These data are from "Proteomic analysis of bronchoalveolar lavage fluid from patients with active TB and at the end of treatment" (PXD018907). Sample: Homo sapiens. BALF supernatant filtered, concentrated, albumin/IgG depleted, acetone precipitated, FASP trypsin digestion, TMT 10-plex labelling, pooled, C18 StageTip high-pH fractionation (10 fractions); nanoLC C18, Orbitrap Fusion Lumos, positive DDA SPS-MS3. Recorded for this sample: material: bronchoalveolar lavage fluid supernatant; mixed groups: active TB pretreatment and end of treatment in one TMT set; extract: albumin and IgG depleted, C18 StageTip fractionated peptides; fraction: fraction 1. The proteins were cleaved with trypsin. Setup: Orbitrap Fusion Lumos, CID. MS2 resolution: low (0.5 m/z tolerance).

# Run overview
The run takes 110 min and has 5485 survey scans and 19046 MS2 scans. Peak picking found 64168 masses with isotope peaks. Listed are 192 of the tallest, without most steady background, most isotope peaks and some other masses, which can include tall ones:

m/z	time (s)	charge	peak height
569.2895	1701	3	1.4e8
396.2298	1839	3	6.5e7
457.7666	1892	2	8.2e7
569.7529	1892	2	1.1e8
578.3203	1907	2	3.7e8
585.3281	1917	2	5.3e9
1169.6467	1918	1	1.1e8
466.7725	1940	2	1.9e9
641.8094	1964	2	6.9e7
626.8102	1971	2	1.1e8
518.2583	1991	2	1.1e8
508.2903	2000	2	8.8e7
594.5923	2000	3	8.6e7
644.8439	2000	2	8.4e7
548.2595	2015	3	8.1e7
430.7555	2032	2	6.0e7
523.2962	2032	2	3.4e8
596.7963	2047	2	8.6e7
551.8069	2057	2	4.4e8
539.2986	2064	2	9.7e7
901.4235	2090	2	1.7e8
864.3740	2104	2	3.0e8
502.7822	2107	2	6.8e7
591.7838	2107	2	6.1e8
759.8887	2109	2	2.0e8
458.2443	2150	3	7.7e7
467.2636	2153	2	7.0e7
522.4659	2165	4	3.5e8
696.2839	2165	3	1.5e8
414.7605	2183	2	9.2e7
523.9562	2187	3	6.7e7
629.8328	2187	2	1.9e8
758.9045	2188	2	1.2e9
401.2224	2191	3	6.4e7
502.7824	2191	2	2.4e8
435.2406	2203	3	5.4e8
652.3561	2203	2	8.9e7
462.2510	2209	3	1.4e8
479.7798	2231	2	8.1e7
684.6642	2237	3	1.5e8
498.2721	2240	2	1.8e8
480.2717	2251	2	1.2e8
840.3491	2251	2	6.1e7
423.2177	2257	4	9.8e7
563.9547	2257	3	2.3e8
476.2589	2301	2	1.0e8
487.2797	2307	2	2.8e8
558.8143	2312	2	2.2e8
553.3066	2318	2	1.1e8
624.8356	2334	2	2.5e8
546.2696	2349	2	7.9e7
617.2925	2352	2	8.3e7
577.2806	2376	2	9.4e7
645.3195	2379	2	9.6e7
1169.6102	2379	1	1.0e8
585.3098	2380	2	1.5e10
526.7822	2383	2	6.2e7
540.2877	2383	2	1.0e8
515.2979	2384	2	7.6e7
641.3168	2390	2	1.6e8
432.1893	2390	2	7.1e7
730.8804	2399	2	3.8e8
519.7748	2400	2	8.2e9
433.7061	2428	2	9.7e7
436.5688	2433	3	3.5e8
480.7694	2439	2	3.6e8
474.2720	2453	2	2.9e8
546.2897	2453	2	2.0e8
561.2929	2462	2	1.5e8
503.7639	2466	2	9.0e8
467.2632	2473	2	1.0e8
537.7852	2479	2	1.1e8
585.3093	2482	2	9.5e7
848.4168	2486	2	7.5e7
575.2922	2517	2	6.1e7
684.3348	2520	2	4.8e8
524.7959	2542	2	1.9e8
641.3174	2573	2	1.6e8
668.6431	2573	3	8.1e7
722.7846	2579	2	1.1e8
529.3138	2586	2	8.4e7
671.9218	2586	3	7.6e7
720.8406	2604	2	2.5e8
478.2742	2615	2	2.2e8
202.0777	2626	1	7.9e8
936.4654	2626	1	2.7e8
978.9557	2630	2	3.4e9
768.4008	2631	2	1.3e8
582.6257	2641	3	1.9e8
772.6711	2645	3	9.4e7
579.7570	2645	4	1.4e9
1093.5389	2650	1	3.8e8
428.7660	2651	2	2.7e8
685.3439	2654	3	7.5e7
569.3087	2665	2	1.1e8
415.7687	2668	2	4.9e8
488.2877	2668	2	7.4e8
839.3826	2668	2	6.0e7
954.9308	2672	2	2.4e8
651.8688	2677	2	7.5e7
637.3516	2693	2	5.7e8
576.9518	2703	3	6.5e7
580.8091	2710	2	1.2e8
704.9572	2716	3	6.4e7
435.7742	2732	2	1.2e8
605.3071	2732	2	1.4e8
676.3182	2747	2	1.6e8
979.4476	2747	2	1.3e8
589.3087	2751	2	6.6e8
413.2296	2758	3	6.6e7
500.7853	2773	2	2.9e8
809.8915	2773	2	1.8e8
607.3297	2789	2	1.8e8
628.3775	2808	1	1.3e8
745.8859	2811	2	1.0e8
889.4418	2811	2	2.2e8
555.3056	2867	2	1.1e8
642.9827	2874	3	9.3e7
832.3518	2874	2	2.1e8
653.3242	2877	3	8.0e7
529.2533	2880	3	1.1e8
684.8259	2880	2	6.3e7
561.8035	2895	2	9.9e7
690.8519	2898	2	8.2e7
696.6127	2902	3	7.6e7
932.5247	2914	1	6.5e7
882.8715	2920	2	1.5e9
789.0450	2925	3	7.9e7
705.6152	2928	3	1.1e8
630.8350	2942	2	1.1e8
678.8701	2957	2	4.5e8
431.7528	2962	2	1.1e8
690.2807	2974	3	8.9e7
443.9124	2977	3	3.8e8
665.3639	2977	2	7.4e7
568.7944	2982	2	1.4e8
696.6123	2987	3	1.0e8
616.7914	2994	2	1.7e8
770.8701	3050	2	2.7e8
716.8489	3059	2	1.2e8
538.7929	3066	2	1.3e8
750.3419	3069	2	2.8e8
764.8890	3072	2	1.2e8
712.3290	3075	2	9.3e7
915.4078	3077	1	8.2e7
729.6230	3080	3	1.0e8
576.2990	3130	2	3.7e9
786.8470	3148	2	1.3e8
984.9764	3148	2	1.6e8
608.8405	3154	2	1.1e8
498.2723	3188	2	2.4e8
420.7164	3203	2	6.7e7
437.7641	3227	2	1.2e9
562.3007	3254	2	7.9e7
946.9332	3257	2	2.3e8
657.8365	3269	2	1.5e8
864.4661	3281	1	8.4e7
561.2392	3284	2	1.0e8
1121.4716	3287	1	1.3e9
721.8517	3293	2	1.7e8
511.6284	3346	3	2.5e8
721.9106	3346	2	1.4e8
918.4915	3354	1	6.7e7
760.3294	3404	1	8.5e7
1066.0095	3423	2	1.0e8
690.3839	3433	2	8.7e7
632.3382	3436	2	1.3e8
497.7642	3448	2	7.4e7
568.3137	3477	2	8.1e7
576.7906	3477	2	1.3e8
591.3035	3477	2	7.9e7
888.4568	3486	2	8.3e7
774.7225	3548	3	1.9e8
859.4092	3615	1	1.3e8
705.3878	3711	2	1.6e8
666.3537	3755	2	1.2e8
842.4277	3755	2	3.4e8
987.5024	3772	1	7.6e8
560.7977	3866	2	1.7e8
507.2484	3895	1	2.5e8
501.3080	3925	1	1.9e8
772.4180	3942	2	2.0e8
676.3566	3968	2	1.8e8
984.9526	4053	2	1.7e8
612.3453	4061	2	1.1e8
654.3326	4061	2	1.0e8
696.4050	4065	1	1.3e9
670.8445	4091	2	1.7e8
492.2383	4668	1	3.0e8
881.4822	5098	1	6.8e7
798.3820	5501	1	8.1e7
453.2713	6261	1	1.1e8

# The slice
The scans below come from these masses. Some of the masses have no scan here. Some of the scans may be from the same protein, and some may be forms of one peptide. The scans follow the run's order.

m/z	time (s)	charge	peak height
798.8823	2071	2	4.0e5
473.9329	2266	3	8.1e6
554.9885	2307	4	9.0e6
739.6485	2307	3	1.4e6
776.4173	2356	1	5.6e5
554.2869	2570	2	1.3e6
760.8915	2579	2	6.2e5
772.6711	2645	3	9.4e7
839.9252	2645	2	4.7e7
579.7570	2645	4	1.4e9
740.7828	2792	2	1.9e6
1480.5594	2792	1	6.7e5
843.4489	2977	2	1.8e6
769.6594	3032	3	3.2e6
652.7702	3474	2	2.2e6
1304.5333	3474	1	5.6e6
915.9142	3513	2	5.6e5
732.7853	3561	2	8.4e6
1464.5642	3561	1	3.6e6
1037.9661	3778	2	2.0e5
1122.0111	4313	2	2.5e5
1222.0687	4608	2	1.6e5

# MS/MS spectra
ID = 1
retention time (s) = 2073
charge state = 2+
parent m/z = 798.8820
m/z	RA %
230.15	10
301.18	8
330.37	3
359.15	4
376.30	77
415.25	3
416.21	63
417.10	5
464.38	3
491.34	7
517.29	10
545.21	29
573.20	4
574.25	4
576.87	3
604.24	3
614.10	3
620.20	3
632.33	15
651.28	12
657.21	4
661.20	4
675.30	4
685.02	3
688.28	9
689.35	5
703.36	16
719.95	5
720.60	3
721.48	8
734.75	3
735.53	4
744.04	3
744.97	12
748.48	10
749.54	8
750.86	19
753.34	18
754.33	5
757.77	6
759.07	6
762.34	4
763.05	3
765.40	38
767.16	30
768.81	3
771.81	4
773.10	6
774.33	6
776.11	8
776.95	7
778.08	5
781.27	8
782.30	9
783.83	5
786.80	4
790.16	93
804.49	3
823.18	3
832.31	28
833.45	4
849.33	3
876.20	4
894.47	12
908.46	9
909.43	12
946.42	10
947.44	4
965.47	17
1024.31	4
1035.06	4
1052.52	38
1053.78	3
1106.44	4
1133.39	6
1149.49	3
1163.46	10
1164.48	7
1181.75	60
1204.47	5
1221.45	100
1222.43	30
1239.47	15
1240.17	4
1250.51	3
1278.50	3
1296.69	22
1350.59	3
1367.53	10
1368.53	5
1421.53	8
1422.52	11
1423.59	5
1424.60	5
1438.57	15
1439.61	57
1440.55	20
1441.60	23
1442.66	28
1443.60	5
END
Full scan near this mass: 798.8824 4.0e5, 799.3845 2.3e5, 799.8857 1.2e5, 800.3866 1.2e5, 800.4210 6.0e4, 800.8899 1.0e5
Possible identities:
#1 (tmt)-ADESAENC(cam)DK(tmt) | 99%
From: Albumin (ALB, P02768)
Assignments: 376.30 y1 | 491.34 y2 | 651.28 y3 | 765.40 y4 | 894.47 y5 | 965.47 y6 | 1052.52 y7 | 1181.75 y8 | 1296.69 y9 | 301.18 b1 | 416.21 b2 | 545.21 b3 | 632.33 b4 | 703.36 b5 | 832.31 b6 | 946.42 b7 | 1106.44 b8 | 1221.45 b9 | 1163.46 y8-H2O | 1278.50 y9-H2O | 1204.47 b9-NH3 | 517.29 a3 | 604.24 a4 | 790.16 precursor-H2O^2 | 417.10 b2 iso1 | 833.45 b6 iso1 | 1222.43 b9 iso1

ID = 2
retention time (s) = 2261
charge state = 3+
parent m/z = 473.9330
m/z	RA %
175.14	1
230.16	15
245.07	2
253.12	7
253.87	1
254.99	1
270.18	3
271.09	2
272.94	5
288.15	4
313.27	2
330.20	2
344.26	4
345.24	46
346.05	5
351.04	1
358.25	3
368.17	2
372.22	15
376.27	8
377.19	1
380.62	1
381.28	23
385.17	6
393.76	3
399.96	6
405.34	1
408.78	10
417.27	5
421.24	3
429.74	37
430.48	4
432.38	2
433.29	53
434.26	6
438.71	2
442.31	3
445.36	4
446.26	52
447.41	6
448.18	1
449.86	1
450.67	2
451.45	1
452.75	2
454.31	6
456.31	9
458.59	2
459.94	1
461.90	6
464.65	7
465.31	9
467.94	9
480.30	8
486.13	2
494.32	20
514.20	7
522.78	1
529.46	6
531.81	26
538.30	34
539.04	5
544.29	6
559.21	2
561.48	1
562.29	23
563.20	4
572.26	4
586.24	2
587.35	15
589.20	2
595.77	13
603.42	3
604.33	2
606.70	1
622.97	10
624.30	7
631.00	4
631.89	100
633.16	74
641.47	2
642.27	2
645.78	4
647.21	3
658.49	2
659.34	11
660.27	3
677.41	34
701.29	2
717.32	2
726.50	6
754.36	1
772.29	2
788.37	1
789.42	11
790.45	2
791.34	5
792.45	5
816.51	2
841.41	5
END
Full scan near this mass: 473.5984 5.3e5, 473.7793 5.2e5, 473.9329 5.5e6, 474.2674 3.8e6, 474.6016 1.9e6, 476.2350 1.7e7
Possible identities:
#1 (tmt)-DELRDEGK(tmt) | 99%
From: Albumin (ALB, P02768)
Assignments: 376.27 y1 | 433.29 y2 | 562.29 y3 | 677.41 y4 | 417.27 y5^2 | 538.30 y7^2 | 345.24 b1 | 587.35 b3 | 372.22 b4^2 | 429.74 b5^2 | 494.32 b6^2 | 358.25 y1-H2O | 544.29 y3-H2O | 659.34 y4-H2O | 456.31 b2-H2O | 446.26 a2 | 467.94 precursor-H2O^3 | 377.19 y1 iso1 | 434.26 y2 iso1 | 563.20 y3 iso1 | 660.27 y4-H2O iso1

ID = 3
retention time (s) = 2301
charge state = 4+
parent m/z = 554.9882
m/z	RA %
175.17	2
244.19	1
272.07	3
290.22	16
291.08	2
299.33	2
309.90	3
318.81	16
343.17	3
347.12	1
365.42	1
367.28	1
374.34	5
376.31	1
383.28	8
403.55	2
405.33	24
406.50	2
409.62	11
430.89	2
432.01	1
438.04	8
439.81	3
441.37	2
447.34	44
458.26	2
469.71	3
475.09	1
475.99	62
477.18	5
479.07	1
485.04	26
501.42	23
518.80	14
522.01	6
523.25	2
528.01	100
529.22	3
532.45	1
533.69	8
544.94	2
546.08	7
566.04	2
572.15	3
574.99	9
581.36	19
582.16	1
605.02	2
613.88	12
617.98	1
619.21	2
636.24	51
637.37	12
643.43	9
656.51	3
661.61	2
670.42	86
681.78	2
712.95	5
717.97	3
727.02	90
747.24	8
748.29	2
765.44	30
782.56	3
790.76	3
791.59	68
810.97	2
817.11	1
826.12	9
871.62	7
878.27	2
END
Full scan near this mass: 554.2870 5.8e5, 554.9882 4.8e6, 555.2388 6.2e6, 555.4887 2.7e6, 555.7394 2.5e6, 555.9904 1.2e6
Possible identities:
#1 (tmt)-HTEC(cam)C(cam)HGDLLEC(cam)ADDR | 99%
From: Albumin (ALB, P02768)
Assignments: 175.17 y1 | 290.22 y2 | 405.33 y3 | 475.99 y4 | 636.24 y5 | 318.81 y5^2 | 765.44 y6 | 383.28 y6^2 | 439.81 y7^2 | 613.88 b8^2 | 409.62 b8^3 | 670.42 b9^2 | 447.34 b9^3 | 727.02 b10^2 | 485.04 b10^3 | 791.59 b11^2 | 871.62 b12^2 | 581.36 b12^3 | 643.43 b14^3 | 747.24 y6-H2O | 717.97 b10-H2O^2 | 782.56 b11-H2O^2 | 528.01 b6^2 or b11^3 | 406.50 y3 iso1 | 477.18 y4 iso1 | 637.37 y5 iso1 | 748.29 y6-H2O iso1

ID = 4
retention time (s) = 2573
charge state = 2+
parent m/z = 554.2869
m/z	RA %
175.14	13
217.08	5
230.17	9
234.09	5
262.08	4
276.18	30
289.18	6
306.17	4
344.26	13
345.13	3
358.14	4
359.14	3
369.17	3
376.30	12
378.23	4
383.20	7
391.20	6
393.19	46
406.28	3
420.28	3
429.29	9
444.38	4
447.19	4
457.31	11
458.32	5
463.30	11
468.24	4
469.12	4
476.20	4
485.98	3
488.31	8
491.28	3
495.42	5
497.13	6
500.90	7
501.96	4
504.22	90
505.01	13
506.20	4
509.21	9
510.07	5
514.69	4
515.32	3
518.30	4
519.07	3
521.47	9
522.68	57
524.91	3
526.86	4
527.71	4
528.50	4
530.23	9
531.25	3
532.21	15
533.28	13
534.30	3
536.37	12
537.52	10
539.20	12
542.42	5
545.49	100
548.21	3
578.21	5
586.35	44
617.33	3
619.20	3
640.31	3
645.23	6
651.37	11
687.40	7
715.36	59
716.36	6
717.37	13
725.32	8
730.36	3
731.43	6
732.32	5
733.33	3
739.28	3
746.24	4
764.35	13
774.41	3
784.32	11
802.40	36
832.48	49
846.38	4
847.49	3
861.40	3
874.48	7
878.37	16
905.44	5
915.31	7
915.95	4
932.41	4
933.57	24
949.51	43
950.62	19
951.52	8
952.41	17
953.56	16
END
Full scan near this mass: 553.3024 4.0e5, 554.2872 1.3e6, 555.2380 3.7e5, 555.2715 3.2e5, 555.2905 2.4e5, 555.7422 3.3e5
Possible identities:
#1 (tmt)-NIEESMR | 99%
From: Kynureninase (KYNU, Q16719)
Assignments: 175.14 y1 | 306.17 y2 | 393.19 y3 | 651.37 y5 | 764.35 y6 | 344.26 b1 | 457.31 b2 | 586.35 b3 | 715.36 b4 | 802.40 b5 | 933.57 b6 | 289.18 y2-NH3 | 784.32 b5-H2O | 429.29 a2 | 545.49 precursor-H2O^2 | 716.36 b4 iso1

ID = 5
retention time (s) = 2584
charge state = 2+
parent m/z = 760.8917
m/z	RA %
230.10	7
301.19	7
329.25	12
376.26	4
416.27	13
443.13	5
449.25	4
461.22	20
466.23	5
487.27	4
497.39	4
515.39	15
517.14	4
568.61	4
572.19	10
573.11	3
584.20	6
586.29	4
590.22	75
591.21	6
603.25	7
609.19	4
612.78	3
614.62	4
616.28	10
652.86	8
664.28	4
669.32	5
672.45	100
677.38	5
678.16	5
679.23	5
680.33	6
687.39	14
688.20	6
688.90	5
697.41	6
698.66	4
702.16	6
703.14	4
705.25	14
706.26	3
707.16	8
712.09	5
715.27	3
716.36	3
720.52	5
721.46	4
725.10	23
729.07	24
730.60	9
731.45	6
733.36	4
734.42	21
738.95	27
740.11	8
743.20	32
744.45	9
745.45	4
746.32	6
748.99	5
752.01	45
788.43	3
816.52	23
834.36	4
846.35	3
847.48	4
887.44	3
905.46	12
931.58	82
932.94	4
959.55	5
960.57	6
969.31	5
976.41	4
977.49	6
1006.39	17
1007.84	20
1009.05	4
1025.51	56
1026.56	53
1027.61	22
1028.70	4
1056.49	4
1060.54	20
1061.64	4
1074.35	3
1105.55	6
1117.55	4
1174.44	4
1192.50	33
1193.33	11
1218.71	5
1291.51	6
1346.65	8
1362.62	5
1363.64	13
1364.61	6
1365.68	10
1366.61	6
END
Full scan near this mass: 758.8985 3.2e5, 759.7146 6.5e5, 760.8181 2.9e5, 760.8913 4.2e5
Possible identities:
#1 (tmt)-VSVTAEDEGTQR | 99%
From: Intercellular adhesion molecule 1 (ICAM1, P05362)
Assignments: 461.22 y4 | 590.22 y5 | 705.25 y6 | 834.36 y7 | 905.46 y8 | 1006.39 y9 | 1105.55 y10 | 1192.50 y11 | 329.25 b1 | 416.27 b2 | 515.39 b3 | 616.28 b4 | 687.39 b5 | 816.52 b6 | 931.58 b7 | 1060.54 b8 | 1117.55 b9 | 1218.71 b10 | 1346.65 b11 | 572.19 y5-H2O | 887.44 y8-H2O | 1174.44 y11-H2O | 497.39 b3-H2O | 669.32 b5-H2O | 301.19 a1 | 487.27 a3 | 788.43 a6 | 752.01 precursor-H2O^2 | 573.11 y5-H2O iso1 | 591.21 y5 iso1 | 706.26 y6 iso1 | 1061.64 b8 iso1 | 1193.33 y11 iso1

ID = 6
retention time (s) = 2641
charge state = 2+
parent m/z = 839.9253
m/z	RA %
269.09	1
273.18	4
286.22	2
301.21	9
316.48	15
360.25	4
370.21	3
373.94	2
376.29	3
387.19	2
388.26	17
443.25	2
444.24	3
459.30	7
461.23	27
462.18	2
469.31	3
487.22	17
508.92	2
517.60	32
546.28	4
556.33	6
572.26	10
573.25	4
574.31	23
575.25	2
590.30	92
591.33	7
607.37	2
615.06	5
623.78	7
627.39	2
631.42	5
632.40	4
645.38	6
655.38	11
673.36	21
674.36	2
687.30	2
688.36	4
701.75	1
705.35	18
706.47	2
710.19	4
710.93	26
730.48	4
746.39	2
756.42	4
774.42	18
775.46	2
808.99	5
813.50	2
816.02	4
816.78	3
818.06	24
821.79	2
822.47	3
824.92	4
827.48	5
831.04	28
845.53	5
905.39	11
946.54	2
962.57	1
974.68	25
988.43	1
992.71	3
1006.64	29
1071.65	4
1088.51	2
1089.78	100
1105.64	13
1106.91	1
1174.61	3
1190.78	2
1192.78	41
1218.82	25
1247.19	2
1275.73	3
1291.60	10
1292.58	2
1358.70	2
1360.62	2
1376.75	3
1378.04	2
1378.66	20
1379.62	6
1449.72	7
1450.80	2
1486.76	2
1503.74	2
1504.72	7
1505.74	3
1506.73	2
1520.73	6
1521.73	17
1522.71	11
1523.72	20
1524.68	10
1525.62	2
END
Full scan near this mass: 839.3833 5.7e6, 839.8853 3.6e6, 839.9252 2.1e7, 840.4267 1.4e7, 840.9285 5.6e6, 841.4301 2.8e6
Compared with scan 5, this peptide measures about 158.07 Da heavier. The peaks in common include that scan's y4, y5, y6, y8, y9, y10 and y11. Shifted by that mass: scan 5's b1 to 487.22 (b3 here), b2 to 574.31 (b4 here), b3 to 673.36 (b5 here), b4 to 774.42 (b6 here), b5 to 845.53 (b7 here).
Possible identities:
#1 (tmt)-ASVSVTAEDEGTQR | 99%
From: Intercellular adhesion molecule 1 (ICAM1, P05362)
Assignments: 461.23 y4 | 590.30 y5 | 705.35 y6 | 905.39 y8 | 1006.64 y9 | 1105.64 y10 | 1192.78 y11 | 1291.60 y12 | 1378.66 y13 | 301.21 b1 | 388.26 b2 | 487.22 b3 | 574.31 b4 | 673.36 b5 | 774.42 b6 | 845.53 b7 | 974.68 b8 | 1089.78 b9 | 1218.82 b10 | 1275.73 b11 | 1376.75 b12 | 1504.72 b13 | 443.25 y4-H2O | 572.26 y5-H2O | 687.30 y6-H2O | 688.36 y6-NH3 | 1174.61 y11-H2O | 370.21 b2-H2O | 469.31 b3-H2O | 556.33 b4-H2O | 655.38 b5-H2O | 756.42 b6-H2O | 827.48 b7-H2O | 1071.65 b9-H2O | 273.18 a1 | 360.25 a2 | 459.30 a3 | 546.28 a4 | 645.38 a5 | 946.54 a8 | 831.04 precursor-H2O^2 | 462.18 y4 iso1 | 575.25 b4 iso1 | 591.33 y5 iso1 | 674.36 b5 iso1 | 706.47 y6 iso1 | 775.46 b6 iso1 | 1292.58 y12 iso1 | 1379.62 y13 iso1 | 1505.74 b13 iso1

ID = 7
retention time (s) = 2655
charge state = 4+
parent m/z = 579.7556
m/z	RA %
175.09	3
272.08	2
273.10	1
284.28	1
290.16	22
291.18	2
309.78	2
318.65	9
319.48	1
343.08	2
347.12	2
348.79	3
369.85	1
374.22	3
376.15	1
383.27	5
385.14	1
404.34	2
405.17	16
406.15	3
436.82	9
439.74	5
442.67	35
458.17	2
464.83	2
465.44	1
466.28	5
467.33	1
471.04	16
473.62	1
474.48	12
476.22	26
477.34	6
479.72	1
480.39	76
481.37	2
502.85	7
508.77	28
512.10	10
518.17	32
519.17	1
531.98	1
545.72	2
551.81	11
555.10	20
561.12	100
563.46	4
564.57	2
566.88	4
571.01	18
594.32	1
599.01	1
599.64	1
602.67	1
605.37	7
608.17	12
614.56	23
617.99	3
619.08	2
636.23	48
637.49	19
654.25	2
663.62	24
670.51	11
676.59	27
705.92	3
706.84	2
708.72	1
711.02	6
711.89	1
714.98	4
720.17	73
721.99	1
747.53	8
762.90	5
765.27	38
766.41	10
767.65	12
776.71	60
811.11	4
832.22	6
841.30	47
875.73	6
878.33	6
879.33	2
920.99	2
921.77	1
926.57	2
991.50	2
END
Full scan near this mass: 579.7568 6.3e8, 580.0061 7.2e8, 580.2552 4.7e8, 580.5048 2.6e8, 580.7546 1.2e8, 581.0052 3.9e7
Relative to scan 3, the neutral mass is about 99.07 Da heavier. The peaks in common include that scan's y2, y3, y4, y5, y5^2, y6, y6^2 and y7^2. Shifted by that mass, divided by the ion's charge: scan 3's b8^3 to 442.67 (b9^3 here), b9^2 to 720.17 (b10^2 here), b9^3 to 480.39 (b10^3 here), b10^2 to 776.71 (b11^2 here), b10^3 to 518.17 (b11^3 here).
Possible identities:
#1 (tmt)-VHTEC(cam)C(cam)HGDLLEC(cam)ADDR | 99%
From: Albumin (ALB, P02768)
Assignments: 175.09 y1 | 290.16 y2 | 405.17 y3 | 476.22 y4 | 636.23 y5 | 318.65 y5^2 | 765.27 y6 | 383.27 y6^2 | 878.33 y7 | 439.74 y7^2 | 466.28 b2 | 348.79 b4^2 | 508.77 b6^2 | 442.67 b9^3 | 720.17 b10^2 | 480.39 b10^3 | 776.71 b11^2 | 518.17 b11^3 | 841.30 b12^2 | 561.12 b12^3 | 614.56 b13^3 | 676.59 b15^3 | 272.08 y2-H2O | 767.65 b11-H2O^2 | 663.62 b9^2 or y16^3 | 406.15 y3 iso1 | 467.33 b2 iso1 | 477.34 y4 iso1 | 766.41 y6 iso1 | 879.33 y7 iso1

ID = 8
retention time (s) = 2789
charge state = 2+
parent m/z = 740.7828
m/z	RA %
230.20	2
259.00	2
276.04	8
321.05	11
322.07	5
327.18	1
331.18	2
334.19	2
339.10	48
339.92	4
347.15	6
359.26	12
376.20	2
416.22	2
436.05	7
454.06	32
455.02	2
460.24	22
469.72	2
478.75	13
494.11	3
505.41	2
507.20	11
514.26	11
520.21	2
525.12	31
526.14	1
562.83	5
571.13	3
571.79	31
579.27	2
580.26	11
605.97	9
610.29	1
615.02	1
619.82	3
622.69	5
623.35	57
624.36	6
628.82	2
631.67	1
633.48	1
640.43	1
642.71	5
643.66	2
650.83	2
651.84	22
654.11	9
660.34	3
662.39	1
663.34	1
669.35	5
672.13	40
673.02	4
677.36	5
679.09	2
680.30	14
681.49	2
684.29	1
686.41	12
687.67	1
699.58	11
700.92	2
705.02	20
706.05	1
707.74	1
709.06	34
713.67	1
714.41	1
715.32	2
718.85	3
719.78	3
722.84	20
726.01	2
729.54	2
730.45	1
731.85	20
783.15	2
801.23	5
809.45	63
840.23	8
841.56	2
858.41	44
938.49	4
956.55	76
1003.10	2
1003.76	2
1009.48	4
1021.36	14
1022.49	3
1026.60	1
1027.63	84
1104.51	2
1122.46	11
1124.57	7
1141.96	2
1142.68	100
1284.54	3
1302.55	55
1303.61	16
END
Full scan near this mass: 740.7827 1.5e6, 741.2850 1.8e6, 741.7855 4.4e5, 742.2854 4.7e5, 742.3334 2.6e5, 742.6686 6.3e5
Possible identities:
#1 (tmt)-ETYGEM(ox)ADC(cam)C(cam) | 99%
From: Albumin (ALB, P02768)
Assignments: 339.10 y2 | 454.06 y3 | 525.12 y4 | 672.13 y5 | 801.23 y6 | 858.41 y7 | 1021.36 y8 | 1122.46 y9 | 359.26 b1 | 460.24 b2 | 623.35 b3 | 680.30 b4 | 809.45 b5 | 956.55 b6 | 1027.63 b7 | 1142.68 b8 | 1302.55 b9 | 321.05 y2-H2O | 436.05 y3-H2O | 507.20 y4-H2O | 654.11 y5-H2O | 783.15 y6-H2O | 840.23 y7-H2O | 1104.51 y9-H2O | 938.49 b6-H2O | 1009.48 b7-H2O | 1124.57 b8-H2O | 1284.54 b9-H2O | 731.85 precursor-H2O^2 | 455.02 y3 iso1 | 526.14 y4 iso1 | 624.36 b3 iso1 | 673.02 y5 iso1 | 681.49 b4 iso1 | 1022.49 y8 iso1 | 1303.61 b9 iso1

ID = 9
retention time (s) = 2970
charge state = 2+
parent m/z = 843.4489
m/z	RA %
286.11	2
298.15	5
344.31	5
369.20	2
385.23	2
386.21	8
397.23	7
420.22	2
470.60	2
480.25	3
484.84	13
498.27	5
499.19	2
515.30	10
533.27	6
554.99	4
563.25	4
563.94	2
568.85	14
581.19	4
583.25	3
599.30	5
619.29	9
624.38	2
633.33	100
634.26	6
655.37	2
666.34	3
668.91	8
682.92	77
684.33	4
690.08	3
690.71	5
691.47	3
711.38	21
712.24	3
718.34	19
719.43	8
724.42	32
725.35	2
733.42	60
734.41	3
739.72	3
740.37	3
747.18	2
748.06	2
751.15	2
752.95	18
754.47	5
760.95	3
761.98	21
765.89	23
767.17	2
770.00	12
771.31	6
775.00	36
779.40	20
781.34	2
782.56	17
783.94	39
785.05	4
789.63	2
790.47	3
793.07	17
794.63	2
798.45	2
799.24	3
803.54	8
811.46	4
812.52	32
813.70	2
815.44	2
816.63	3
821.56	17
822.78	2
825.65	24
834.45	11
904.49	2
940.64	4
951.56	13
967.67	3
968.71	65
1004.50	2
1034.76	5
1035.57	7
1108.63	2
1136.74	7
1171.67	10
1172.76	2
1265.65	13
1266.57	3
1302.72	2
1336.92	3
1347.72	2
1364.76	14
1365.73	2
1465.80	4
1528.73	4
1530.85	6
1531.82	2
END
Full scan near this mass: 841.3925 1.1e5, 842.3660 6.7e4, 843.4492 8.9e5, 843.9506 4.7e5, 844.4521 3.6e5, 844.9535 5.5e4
Possible identities:
#1 (tmt)-REPAVGEPAEVTTT | 99%
From: Intercellular adhesion molecule 1 (ICAM1, P05362)
Assignments: 718.34 y7 | 1171.67 y12 | 386.21 b1 | 515.30 b2 | 782.56 b5 | 968.71 b7 | 484.84 b7^2 | 1136.74 b9 | 568.85 b9^2 | 1265.65 b10 | 633.33 b10^2 | 1364.76 b11 | 682.92 b11^2 | 1465.80 b12 | 733.42 b12^2 | 783.94 b13^2 | 498.27 b2-NH3 | 666.34 b4-NH3 | 821.56 b6-H2O | 951.56 b7-NH3 | 754.47 a5 | 811.46 a6 | 940.64 a7 | 834.45 precursor-H2O^2 | 499.19 b2-NH3 iso1 | 719.43 y7 iso1 | 1172.76 y12 iso1 | 1266.57 b10 iso1 | 1365.73 b11 iso1

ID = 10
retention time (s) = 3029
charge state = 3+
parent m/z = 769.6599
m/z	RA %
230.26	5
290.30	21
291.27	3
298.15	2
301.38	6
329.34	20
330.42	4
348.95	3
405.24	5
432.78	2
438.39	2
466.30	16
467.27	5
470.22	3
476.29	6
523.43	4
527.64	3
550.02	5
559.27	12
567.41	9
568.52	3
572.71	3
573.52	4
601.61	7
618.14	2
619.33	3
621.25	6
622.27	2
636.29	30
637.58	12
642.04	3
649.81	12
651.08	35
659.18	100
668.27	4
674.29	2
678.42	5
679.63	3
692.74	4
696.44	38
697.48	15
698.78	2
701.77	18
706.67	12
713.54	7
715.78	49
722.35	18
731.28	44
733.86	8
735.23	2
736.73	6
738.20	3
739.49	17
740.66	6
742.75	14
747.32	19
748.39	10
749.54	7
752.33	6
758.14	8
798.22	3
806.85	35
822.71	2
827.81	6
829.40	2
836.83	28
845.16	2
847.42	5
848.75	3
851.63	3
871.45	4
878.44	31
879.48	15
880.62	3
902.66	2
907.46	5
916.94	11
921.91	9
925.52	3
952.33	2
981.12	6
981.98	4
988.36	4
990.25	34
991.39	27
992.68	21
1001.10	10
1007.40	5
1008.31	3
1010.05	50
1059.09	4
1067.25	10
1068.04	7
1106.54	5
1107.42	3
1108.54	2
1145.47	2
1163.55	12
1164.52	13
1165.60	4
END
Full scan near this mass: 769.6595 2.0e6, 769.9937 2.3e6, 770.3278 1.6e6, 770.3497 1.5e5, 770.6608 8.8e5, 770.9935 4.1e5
Against scan 7, this peptide measures about 9.04 Da lighter. Shared peaks include scan 7's b2, y2, y3, y4, y5 and y7. Moved by the same mass, divided by the ion's charge: scan 7's b10^2 to 715.78, b12^2 to 836.83.
Possible identities:
#1 (tmt)-VHTEC(triox)C(cam)HGDLLEC(cam)ADDR | 90%
From: Albumin (ALB, P02768)
Assignments: 290.30 y2 | 405.24 y3 | 476.29 y4 | 636.29 y5 | 878.44 y7 | 1106.54 y9 | 1163.55 y10 | 651.08 y11^2 | 731.28 y12^2 | 990.25 y16^2 | 329.34 b1 | 466.30 b2 | 567.41 b3 | 696.44 b4 | 847.42 b5 | 1007.40 b6 | 659.18 b9^2 | 715.78 b10^2 | 836.83 b12^2 | 1067.25 b16^2 | 747.32 y6-H2O | 678.42 b4-H2O | 829.40 b5-H2O | 649.81 b9-H2O^2 | 301.38 a1 | 438.39 a2 | 467.27 b2 iso1 | 568.52 b3 iso1 | 697.48 b4 iso1 | 748.39 y6-H2O iso1 | 879.48 y7 iso1 | 1008.31 b6 iso1 | 1107.42 y9 iso1

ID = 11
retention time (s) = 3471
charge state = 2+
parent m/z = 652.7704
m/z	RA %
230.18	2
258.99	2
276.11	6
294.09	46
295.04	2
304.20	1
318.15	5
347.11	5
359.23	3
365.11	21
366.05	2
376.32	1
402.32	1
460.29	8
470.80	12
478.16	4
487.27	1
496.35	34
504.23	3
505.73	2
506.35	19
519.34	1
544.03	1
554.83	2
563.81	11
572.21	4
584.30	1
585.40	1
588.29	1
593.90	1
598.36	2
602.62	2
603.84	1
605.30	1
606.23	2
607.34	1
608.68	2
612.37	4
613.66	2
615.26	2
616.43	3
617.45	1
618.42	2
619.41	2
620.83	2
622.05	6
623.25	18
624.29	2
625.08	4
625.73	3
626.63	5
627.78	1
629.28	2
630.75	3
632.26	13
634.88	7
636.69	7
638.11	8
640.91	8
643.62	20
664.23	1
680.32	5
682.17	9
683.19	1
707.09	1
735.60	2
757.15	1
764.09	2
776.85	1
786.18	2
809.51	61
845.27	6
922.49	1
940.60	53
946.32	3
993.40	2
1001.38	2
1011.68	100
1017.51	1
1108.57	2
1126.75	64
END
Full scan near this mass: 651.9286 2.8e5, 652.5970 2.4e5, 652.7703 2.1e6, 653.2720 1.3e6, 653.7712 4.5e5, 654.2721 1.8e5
Relative to scan 8, the neutral mass is about 176.02 Da lighter. Recurring here: scan 8's b1, b2, b3, b4 and b5. Shifted by that mass: that scan's b9 to 1126.75 (b8 here), y5 to 496.35 (y4 here), y6 to 625.08 (y5 here), y7 to 682.17 (y6 here), y8 to 845.27 (y7 here).
Possible identities:
#1 (tmt)-ETYGEMADC(cam) | 99%
From: Albumin (ALB, P02768)
Assignments: 294.09 y2 | 365.11 y3 | 496.35 y4 | 625.08 y5 | 682.17 y6 | 845.27 y7 | 946.32 y8 | 359.23 b1 | 460.29 b2 | 623.25 b3 | 680.32 b4 | 809.51 b5 | 940.60 b6 | 1011.68 b7 | 1126.75 b8 | 276.11 y2-H2O | 347.11 y3-H2O | 478.16 y4-H2O | 993.40 b7-H2O | 643.62 precursor-H2O^2 | 366.05 y3 iso1 | 624.29 b3 iso1 | 683.19 y6 iso1

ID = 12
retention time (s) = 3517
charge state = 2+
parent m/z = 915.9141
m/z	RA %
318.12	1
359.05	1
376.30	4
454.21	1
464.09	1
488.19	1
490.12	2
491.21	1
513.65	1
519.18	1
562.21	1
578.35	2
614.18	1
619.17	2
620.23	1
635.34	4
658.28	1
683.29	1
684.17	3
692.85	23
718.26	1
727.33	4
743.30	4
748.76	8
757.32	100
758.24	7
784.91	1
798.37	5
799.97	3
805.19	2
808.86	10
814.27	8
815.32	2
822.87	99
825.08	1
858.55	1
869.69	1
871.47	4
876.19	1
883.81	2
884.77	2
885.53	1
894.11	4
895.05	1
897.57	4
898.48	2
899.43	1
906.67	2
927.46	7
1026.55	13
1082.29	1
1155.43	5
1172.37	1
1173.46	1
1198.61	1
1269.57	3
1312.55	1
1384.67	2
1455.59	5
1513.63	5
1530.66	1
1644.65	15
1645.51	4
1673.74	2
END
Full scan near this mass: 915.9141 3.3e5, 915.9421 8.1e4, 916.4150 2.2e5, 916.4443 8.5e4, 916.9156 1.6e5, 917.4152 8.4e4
Possible identities:
#1 (tmt)-SHC(cam)IAEVENDEMPA | 99%
From: Albumin (ALB, P02768)
Assignments: 318.12 y3 | 562.21 y5 | 727.33 b4 | 798.37 b5 | 927.46 b6 | 1026.55 b7 | 1155.43 b8 | 578.35 b8^2 | 1269.57 b9 | 635.34 b9^2 | 1384.67 b10 | 692.85 b10^2 | 1513.63 b11 | 757.32 b11^2 | 1644.65 b12 | 822.87 b12^2 | 871.47 b13^2 | 814.27 b12-NH3^2 or b12-H2O^2 | 1645.51 b12 iso1

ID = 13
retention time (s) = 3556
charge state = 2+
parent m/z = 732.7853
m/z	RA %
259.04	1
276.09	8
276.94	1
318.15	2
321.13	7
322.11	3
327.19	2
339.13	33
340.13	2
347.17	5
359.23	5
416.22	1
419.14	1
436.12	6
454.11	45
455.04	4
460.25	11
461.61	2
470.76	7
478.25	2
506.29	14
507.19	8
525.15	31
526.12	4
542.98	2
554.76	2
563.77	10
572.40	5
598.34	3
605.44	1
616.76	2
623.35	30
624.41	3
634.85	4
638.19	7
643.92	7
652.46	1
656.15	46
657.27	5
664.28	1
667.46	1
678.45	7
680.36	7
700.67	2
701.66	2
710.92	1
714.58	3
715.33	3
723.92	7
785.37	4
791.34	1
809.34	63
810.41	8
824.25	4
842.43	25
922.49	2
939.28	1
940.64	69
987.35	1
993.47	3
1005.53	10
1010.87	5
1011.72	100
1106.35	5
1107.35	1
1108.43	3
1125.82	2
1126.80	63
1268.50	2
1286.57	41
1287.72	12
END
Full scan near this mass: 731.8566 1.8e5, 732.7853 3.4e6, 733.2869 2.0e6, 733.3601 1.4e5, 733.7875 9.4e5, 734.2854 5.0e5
Relative to scan 8, the neutral mass is about 15.99 Da lighter. The peaks in common include scan 8's b1, b2, b3, b4, b5, y2, y3 and y4. Shifted by that mass: that scan's b6 to 940.64, b7 to 1011.72, b8 to 1126.80, b9 to 1286.57, y5 to 656.15.
Possible identities:
#1 (tmt)-ETYGEMADC(cam)C(cam) | 99%
From: Albumin (ALB, P02768)
Assignments: 339.13 y2 | 454.11 y3 | 525.15 y4 | 656.15 y5 | 785.37 y6 | 842.43 y7 | 1005.53 y8 | 1106.35 y9 | 359.23 b1 | 460.25 b2 | 623.35 b3 | 680.36 b4 | 809.34 b5 | 940.64 b6 | 1011.72 b7 | 1126.80 b8 | 1286.57 b9 | 321.13 y2-H2O | 436.12 y3-H2O | 638.19 y5-H2O | 824.25 y7-H2O | 993.47 b7-H2O | 1108.43 b8-H2O | 723.92 precursor-H2O^2 | 455.04 y3 iso1 | 526.12 y4 iso1 | 624.41 b3 iso1 | 657.27 y5 iso1 | 810.41 b5 iso1 | 1107.35 y9 iso1 | 1287.72 b9 iso1

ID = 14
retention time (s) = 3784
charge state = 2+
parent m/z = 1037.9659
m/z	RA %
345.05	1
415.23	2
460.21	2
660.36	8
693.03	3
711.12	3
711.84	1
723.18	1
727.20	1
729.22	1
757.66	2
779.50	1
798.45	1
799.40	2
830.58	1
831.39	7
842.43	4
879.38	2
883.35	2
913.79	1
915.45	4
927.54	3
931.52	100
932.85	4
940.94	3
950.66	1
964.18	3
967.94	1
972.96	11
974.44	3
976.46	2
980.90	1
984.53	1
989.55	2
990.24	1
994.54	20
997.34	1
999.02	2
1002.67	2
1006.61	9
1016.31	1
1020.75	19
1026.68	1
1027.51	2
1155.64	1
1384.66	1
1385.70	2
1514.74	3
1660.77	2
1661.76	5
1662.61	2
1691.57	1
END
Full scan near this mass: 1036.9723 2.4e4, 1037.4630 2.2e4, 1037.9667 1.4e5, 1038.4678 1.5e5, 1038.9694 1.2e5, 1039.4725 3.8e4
Relative to scan 12, this peptide measures about 244.10 Da heavier. The peaks in common include that scan's b6, b8 and b10^2.
Possible identities:
#1 (tmt)-SHC(cam)IAEVENDEM(ox)PADL | 90%
From: Albumin (ALB, P02768)
Assignments: 415.23 y4 | 927.54 b6 | 1155.64 b8 | 693.03 b10^2 | 1660.77 b12

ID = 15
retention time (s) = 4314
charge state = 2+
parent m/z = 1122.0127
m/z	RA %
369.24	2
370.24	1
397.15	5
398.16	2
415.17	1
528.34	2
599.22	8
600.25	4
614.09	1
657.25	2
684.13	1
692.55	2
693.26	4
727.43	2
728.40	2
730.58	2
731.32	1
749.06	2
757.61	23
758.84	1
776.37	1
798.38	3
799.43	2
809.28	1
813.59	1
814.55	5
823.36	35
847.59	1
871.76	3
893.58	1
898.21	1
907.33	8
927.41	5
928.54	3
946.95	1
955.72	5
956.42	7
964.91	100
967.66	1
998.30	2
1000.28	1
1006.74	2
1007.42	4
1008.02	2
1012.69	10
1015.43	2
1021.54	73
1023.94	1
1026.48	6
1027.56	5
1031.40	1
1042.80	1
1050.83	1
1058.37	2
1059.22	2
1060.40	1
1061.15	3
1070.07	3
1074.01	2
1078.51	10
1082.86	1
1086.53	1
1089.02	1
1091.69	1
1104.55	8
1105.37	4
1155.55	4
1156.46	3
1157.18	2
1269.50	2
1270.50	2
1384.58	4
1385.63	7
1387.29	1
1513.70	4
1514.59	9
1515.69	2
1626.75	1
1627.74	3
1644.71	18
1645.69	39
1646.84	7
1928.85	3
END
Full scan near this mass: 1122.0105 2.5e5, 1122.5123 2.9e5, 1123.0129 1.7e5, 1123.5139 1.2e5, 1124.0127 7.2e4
Relative to scan 12, the neutral mass is about 412.20 Da heavier. Recurring here: scan 12's b6, b7, b8, b10, b11, b11^2, b12 and b12^2.
Possible identities:
#1 (tmt)-SHC(cam)IAEVENDEMPADLPS | 99%
From: Albumin (ALB, P02768)
Assignments: 599.22 y6 | 727.43 b4 | 798.38 b5 | 927.41 b6 | 1026.48 b7 | 1155.55 b8 | 1384.58 b10 | 1513.70 b11 | 757.61 b11^2 | 1644.71 b12 | 823.36 b12^2 | 964.91 b15^2 | 956.42 y9-H2O | 1627.74 b12-NH3 | 1012.69 b16-NH3^2 | 799.43 b5 iso1 | 928.54 b6 iso1 | 1027.56 b7 iso1 | 1156.46 b8 iso1

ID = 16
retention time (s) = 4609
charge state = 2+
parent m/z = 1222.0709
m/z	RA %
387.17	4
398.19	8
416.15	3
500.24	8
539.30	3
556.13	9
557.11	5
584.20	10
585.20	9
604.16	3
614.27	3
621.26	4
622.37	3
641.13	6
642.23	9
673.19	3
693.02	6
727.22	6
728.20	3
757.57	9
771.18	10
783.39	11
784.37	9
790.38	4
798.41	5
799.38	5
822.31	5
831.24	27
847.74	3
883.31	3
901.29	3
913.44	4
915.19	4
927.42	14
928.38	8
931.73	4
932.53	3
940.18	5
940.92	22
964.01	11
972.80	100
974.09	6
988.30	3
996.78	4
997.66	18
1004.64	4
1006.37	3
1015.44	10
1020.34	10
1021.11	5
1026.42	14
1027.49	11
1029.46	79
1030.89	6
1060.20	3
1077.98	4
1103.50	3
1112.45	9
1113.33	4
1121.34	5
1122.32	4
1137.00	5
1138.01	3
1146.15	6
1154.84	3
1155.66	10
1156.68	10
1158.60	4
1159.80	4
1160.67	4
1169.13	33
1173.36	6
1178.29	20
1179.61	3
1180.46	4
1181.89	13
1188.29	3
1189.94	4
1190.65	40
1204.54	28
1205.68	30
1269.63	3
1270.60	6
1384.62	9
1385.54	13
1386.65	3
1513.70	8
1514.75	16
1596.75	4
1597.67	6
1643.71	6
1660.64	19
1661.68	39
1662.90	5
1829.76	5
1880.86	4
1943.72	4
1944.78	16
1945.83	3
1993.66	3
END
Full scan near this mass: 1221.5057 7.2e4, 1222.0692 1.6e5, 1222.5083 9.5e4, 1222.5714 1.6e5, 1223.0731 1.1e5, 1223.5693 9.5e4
Against scan 14, this peptide measures about 368.21 Da heavier. Recurring here: that scan's b6, b8 and b12. Shifted by that mass: scan 14's y4 to 783.39 (y8 here).
Possible identities:
#1 (tmt)-SHC(cam)IAEVENDEM(ox)PADLPSLA | 99%
From: Albumin (ALB, P02768)
Assignments: 387.17 y4 | 500.24 y5 | 783.39 y8 | 1829.76 y17 | 614.27 b3 | 727.22 b4 | 798.41 b5 | 927.42 b6 | 1026.42 b7 | 1155.66 b8 | 1269.63 b9 | 1384.62 b10 | 1513.70 b11 | 757.57 b11^2 | 1660.64 b12 | 1943.72 b15 | 972.80 b15^2 | 1029.46 b16^2 | 1270.60 y12-H2O | 1643.71 b12-NH3 | 728.20 b4 iso1 | 928.38 b6 iso1 | 1027.49 b7 iso1

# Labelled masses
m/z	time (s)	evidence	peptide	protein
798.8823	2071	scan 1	(tmt)-ADESAENC(cam)DK(tmt)	ALB
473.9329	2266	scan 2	(tmt)-DELRDEGK(tmt)	ALB
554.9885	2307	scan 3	(tmt)-HTEC(cam)C(cam)HGDLLEC(cam)ADDR	ALB
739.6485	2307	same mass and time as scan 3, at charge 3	(tmt)-HTEC(cam)C(cam)HGDLLEC(cam)ADDR	ALB
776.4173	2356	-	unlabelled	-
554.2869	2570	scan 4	(tmt)-NIEESMR	KYNU
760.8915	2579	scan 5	(tmt)-VSVTAEDEGTQR	ICAM1
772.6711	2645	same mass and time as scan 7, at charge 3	(tmt)-VHTEC(cam)C(cam)HGDLLEC(cam)ADDR	ALB
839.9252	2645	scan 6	(tmt)-ASVSVTAEDEGTQR	ICAM1
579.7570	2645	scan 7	(tmt)-VHTEC(cam)C(cam)HGDLLEC(cam)ADDR	ALB
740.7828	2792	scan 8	(tmt)-ETYGEM(ox)ADC(cam)C(cam)	ALB
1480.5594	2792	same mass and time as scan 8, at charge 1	(tmt)-ETYGEM(ox)ADC(cam)C(cam)	ALB
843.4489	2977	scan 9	(tmt)-REPAVGEPAEVTTT	ICAM1
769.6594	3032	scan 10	(tmt)-VHTEC(triox)C(cam)HGDLLEC(cam)ADDR	ALB
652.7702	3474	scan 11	(tmt)-ETYGEMADC(cam)	ALB
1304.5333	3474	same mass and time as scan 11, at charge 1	(tmt)-ETYGEMADC(cam)	ALB
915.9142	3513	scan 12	(tmt)-SHC(cam)IAEVENDEMPA	ALB
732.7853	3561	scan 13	(tmt)-ETYGEMADC(cam)C(cam)	ALB
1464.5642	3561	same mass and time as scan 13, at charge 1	(tmt)-ETYGEMADC(cam)C(cam)	ALB
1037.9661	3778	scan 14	(tmt)-SHC(cam)IAEVENDEM(ox)PADL	ALB
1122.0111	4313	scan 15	(tmt)-SHC(cam)IAEVENDEMPADLPS	ALB
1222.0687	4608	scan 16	(tmt)-SHC(cam)IAEVENDEM(ox)PADLPSLA	ALB

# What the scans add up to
- Scans 1, 2, 3, 7, 8, 10, 11, 12, 13, 14, 15 and 16: 10 peptides of Albumin (ALB, P02768). These scans cover residues 79-88, 106-115, 207-214, 265-281 and 311-330 of its 609 residues.
- Scans 5, 6 and 9: 3 peptides of Intercellular adhesion molecule 1 (ICAM1, P05362). These scans cover residues 159-172 and 274-287 of its 532 residues.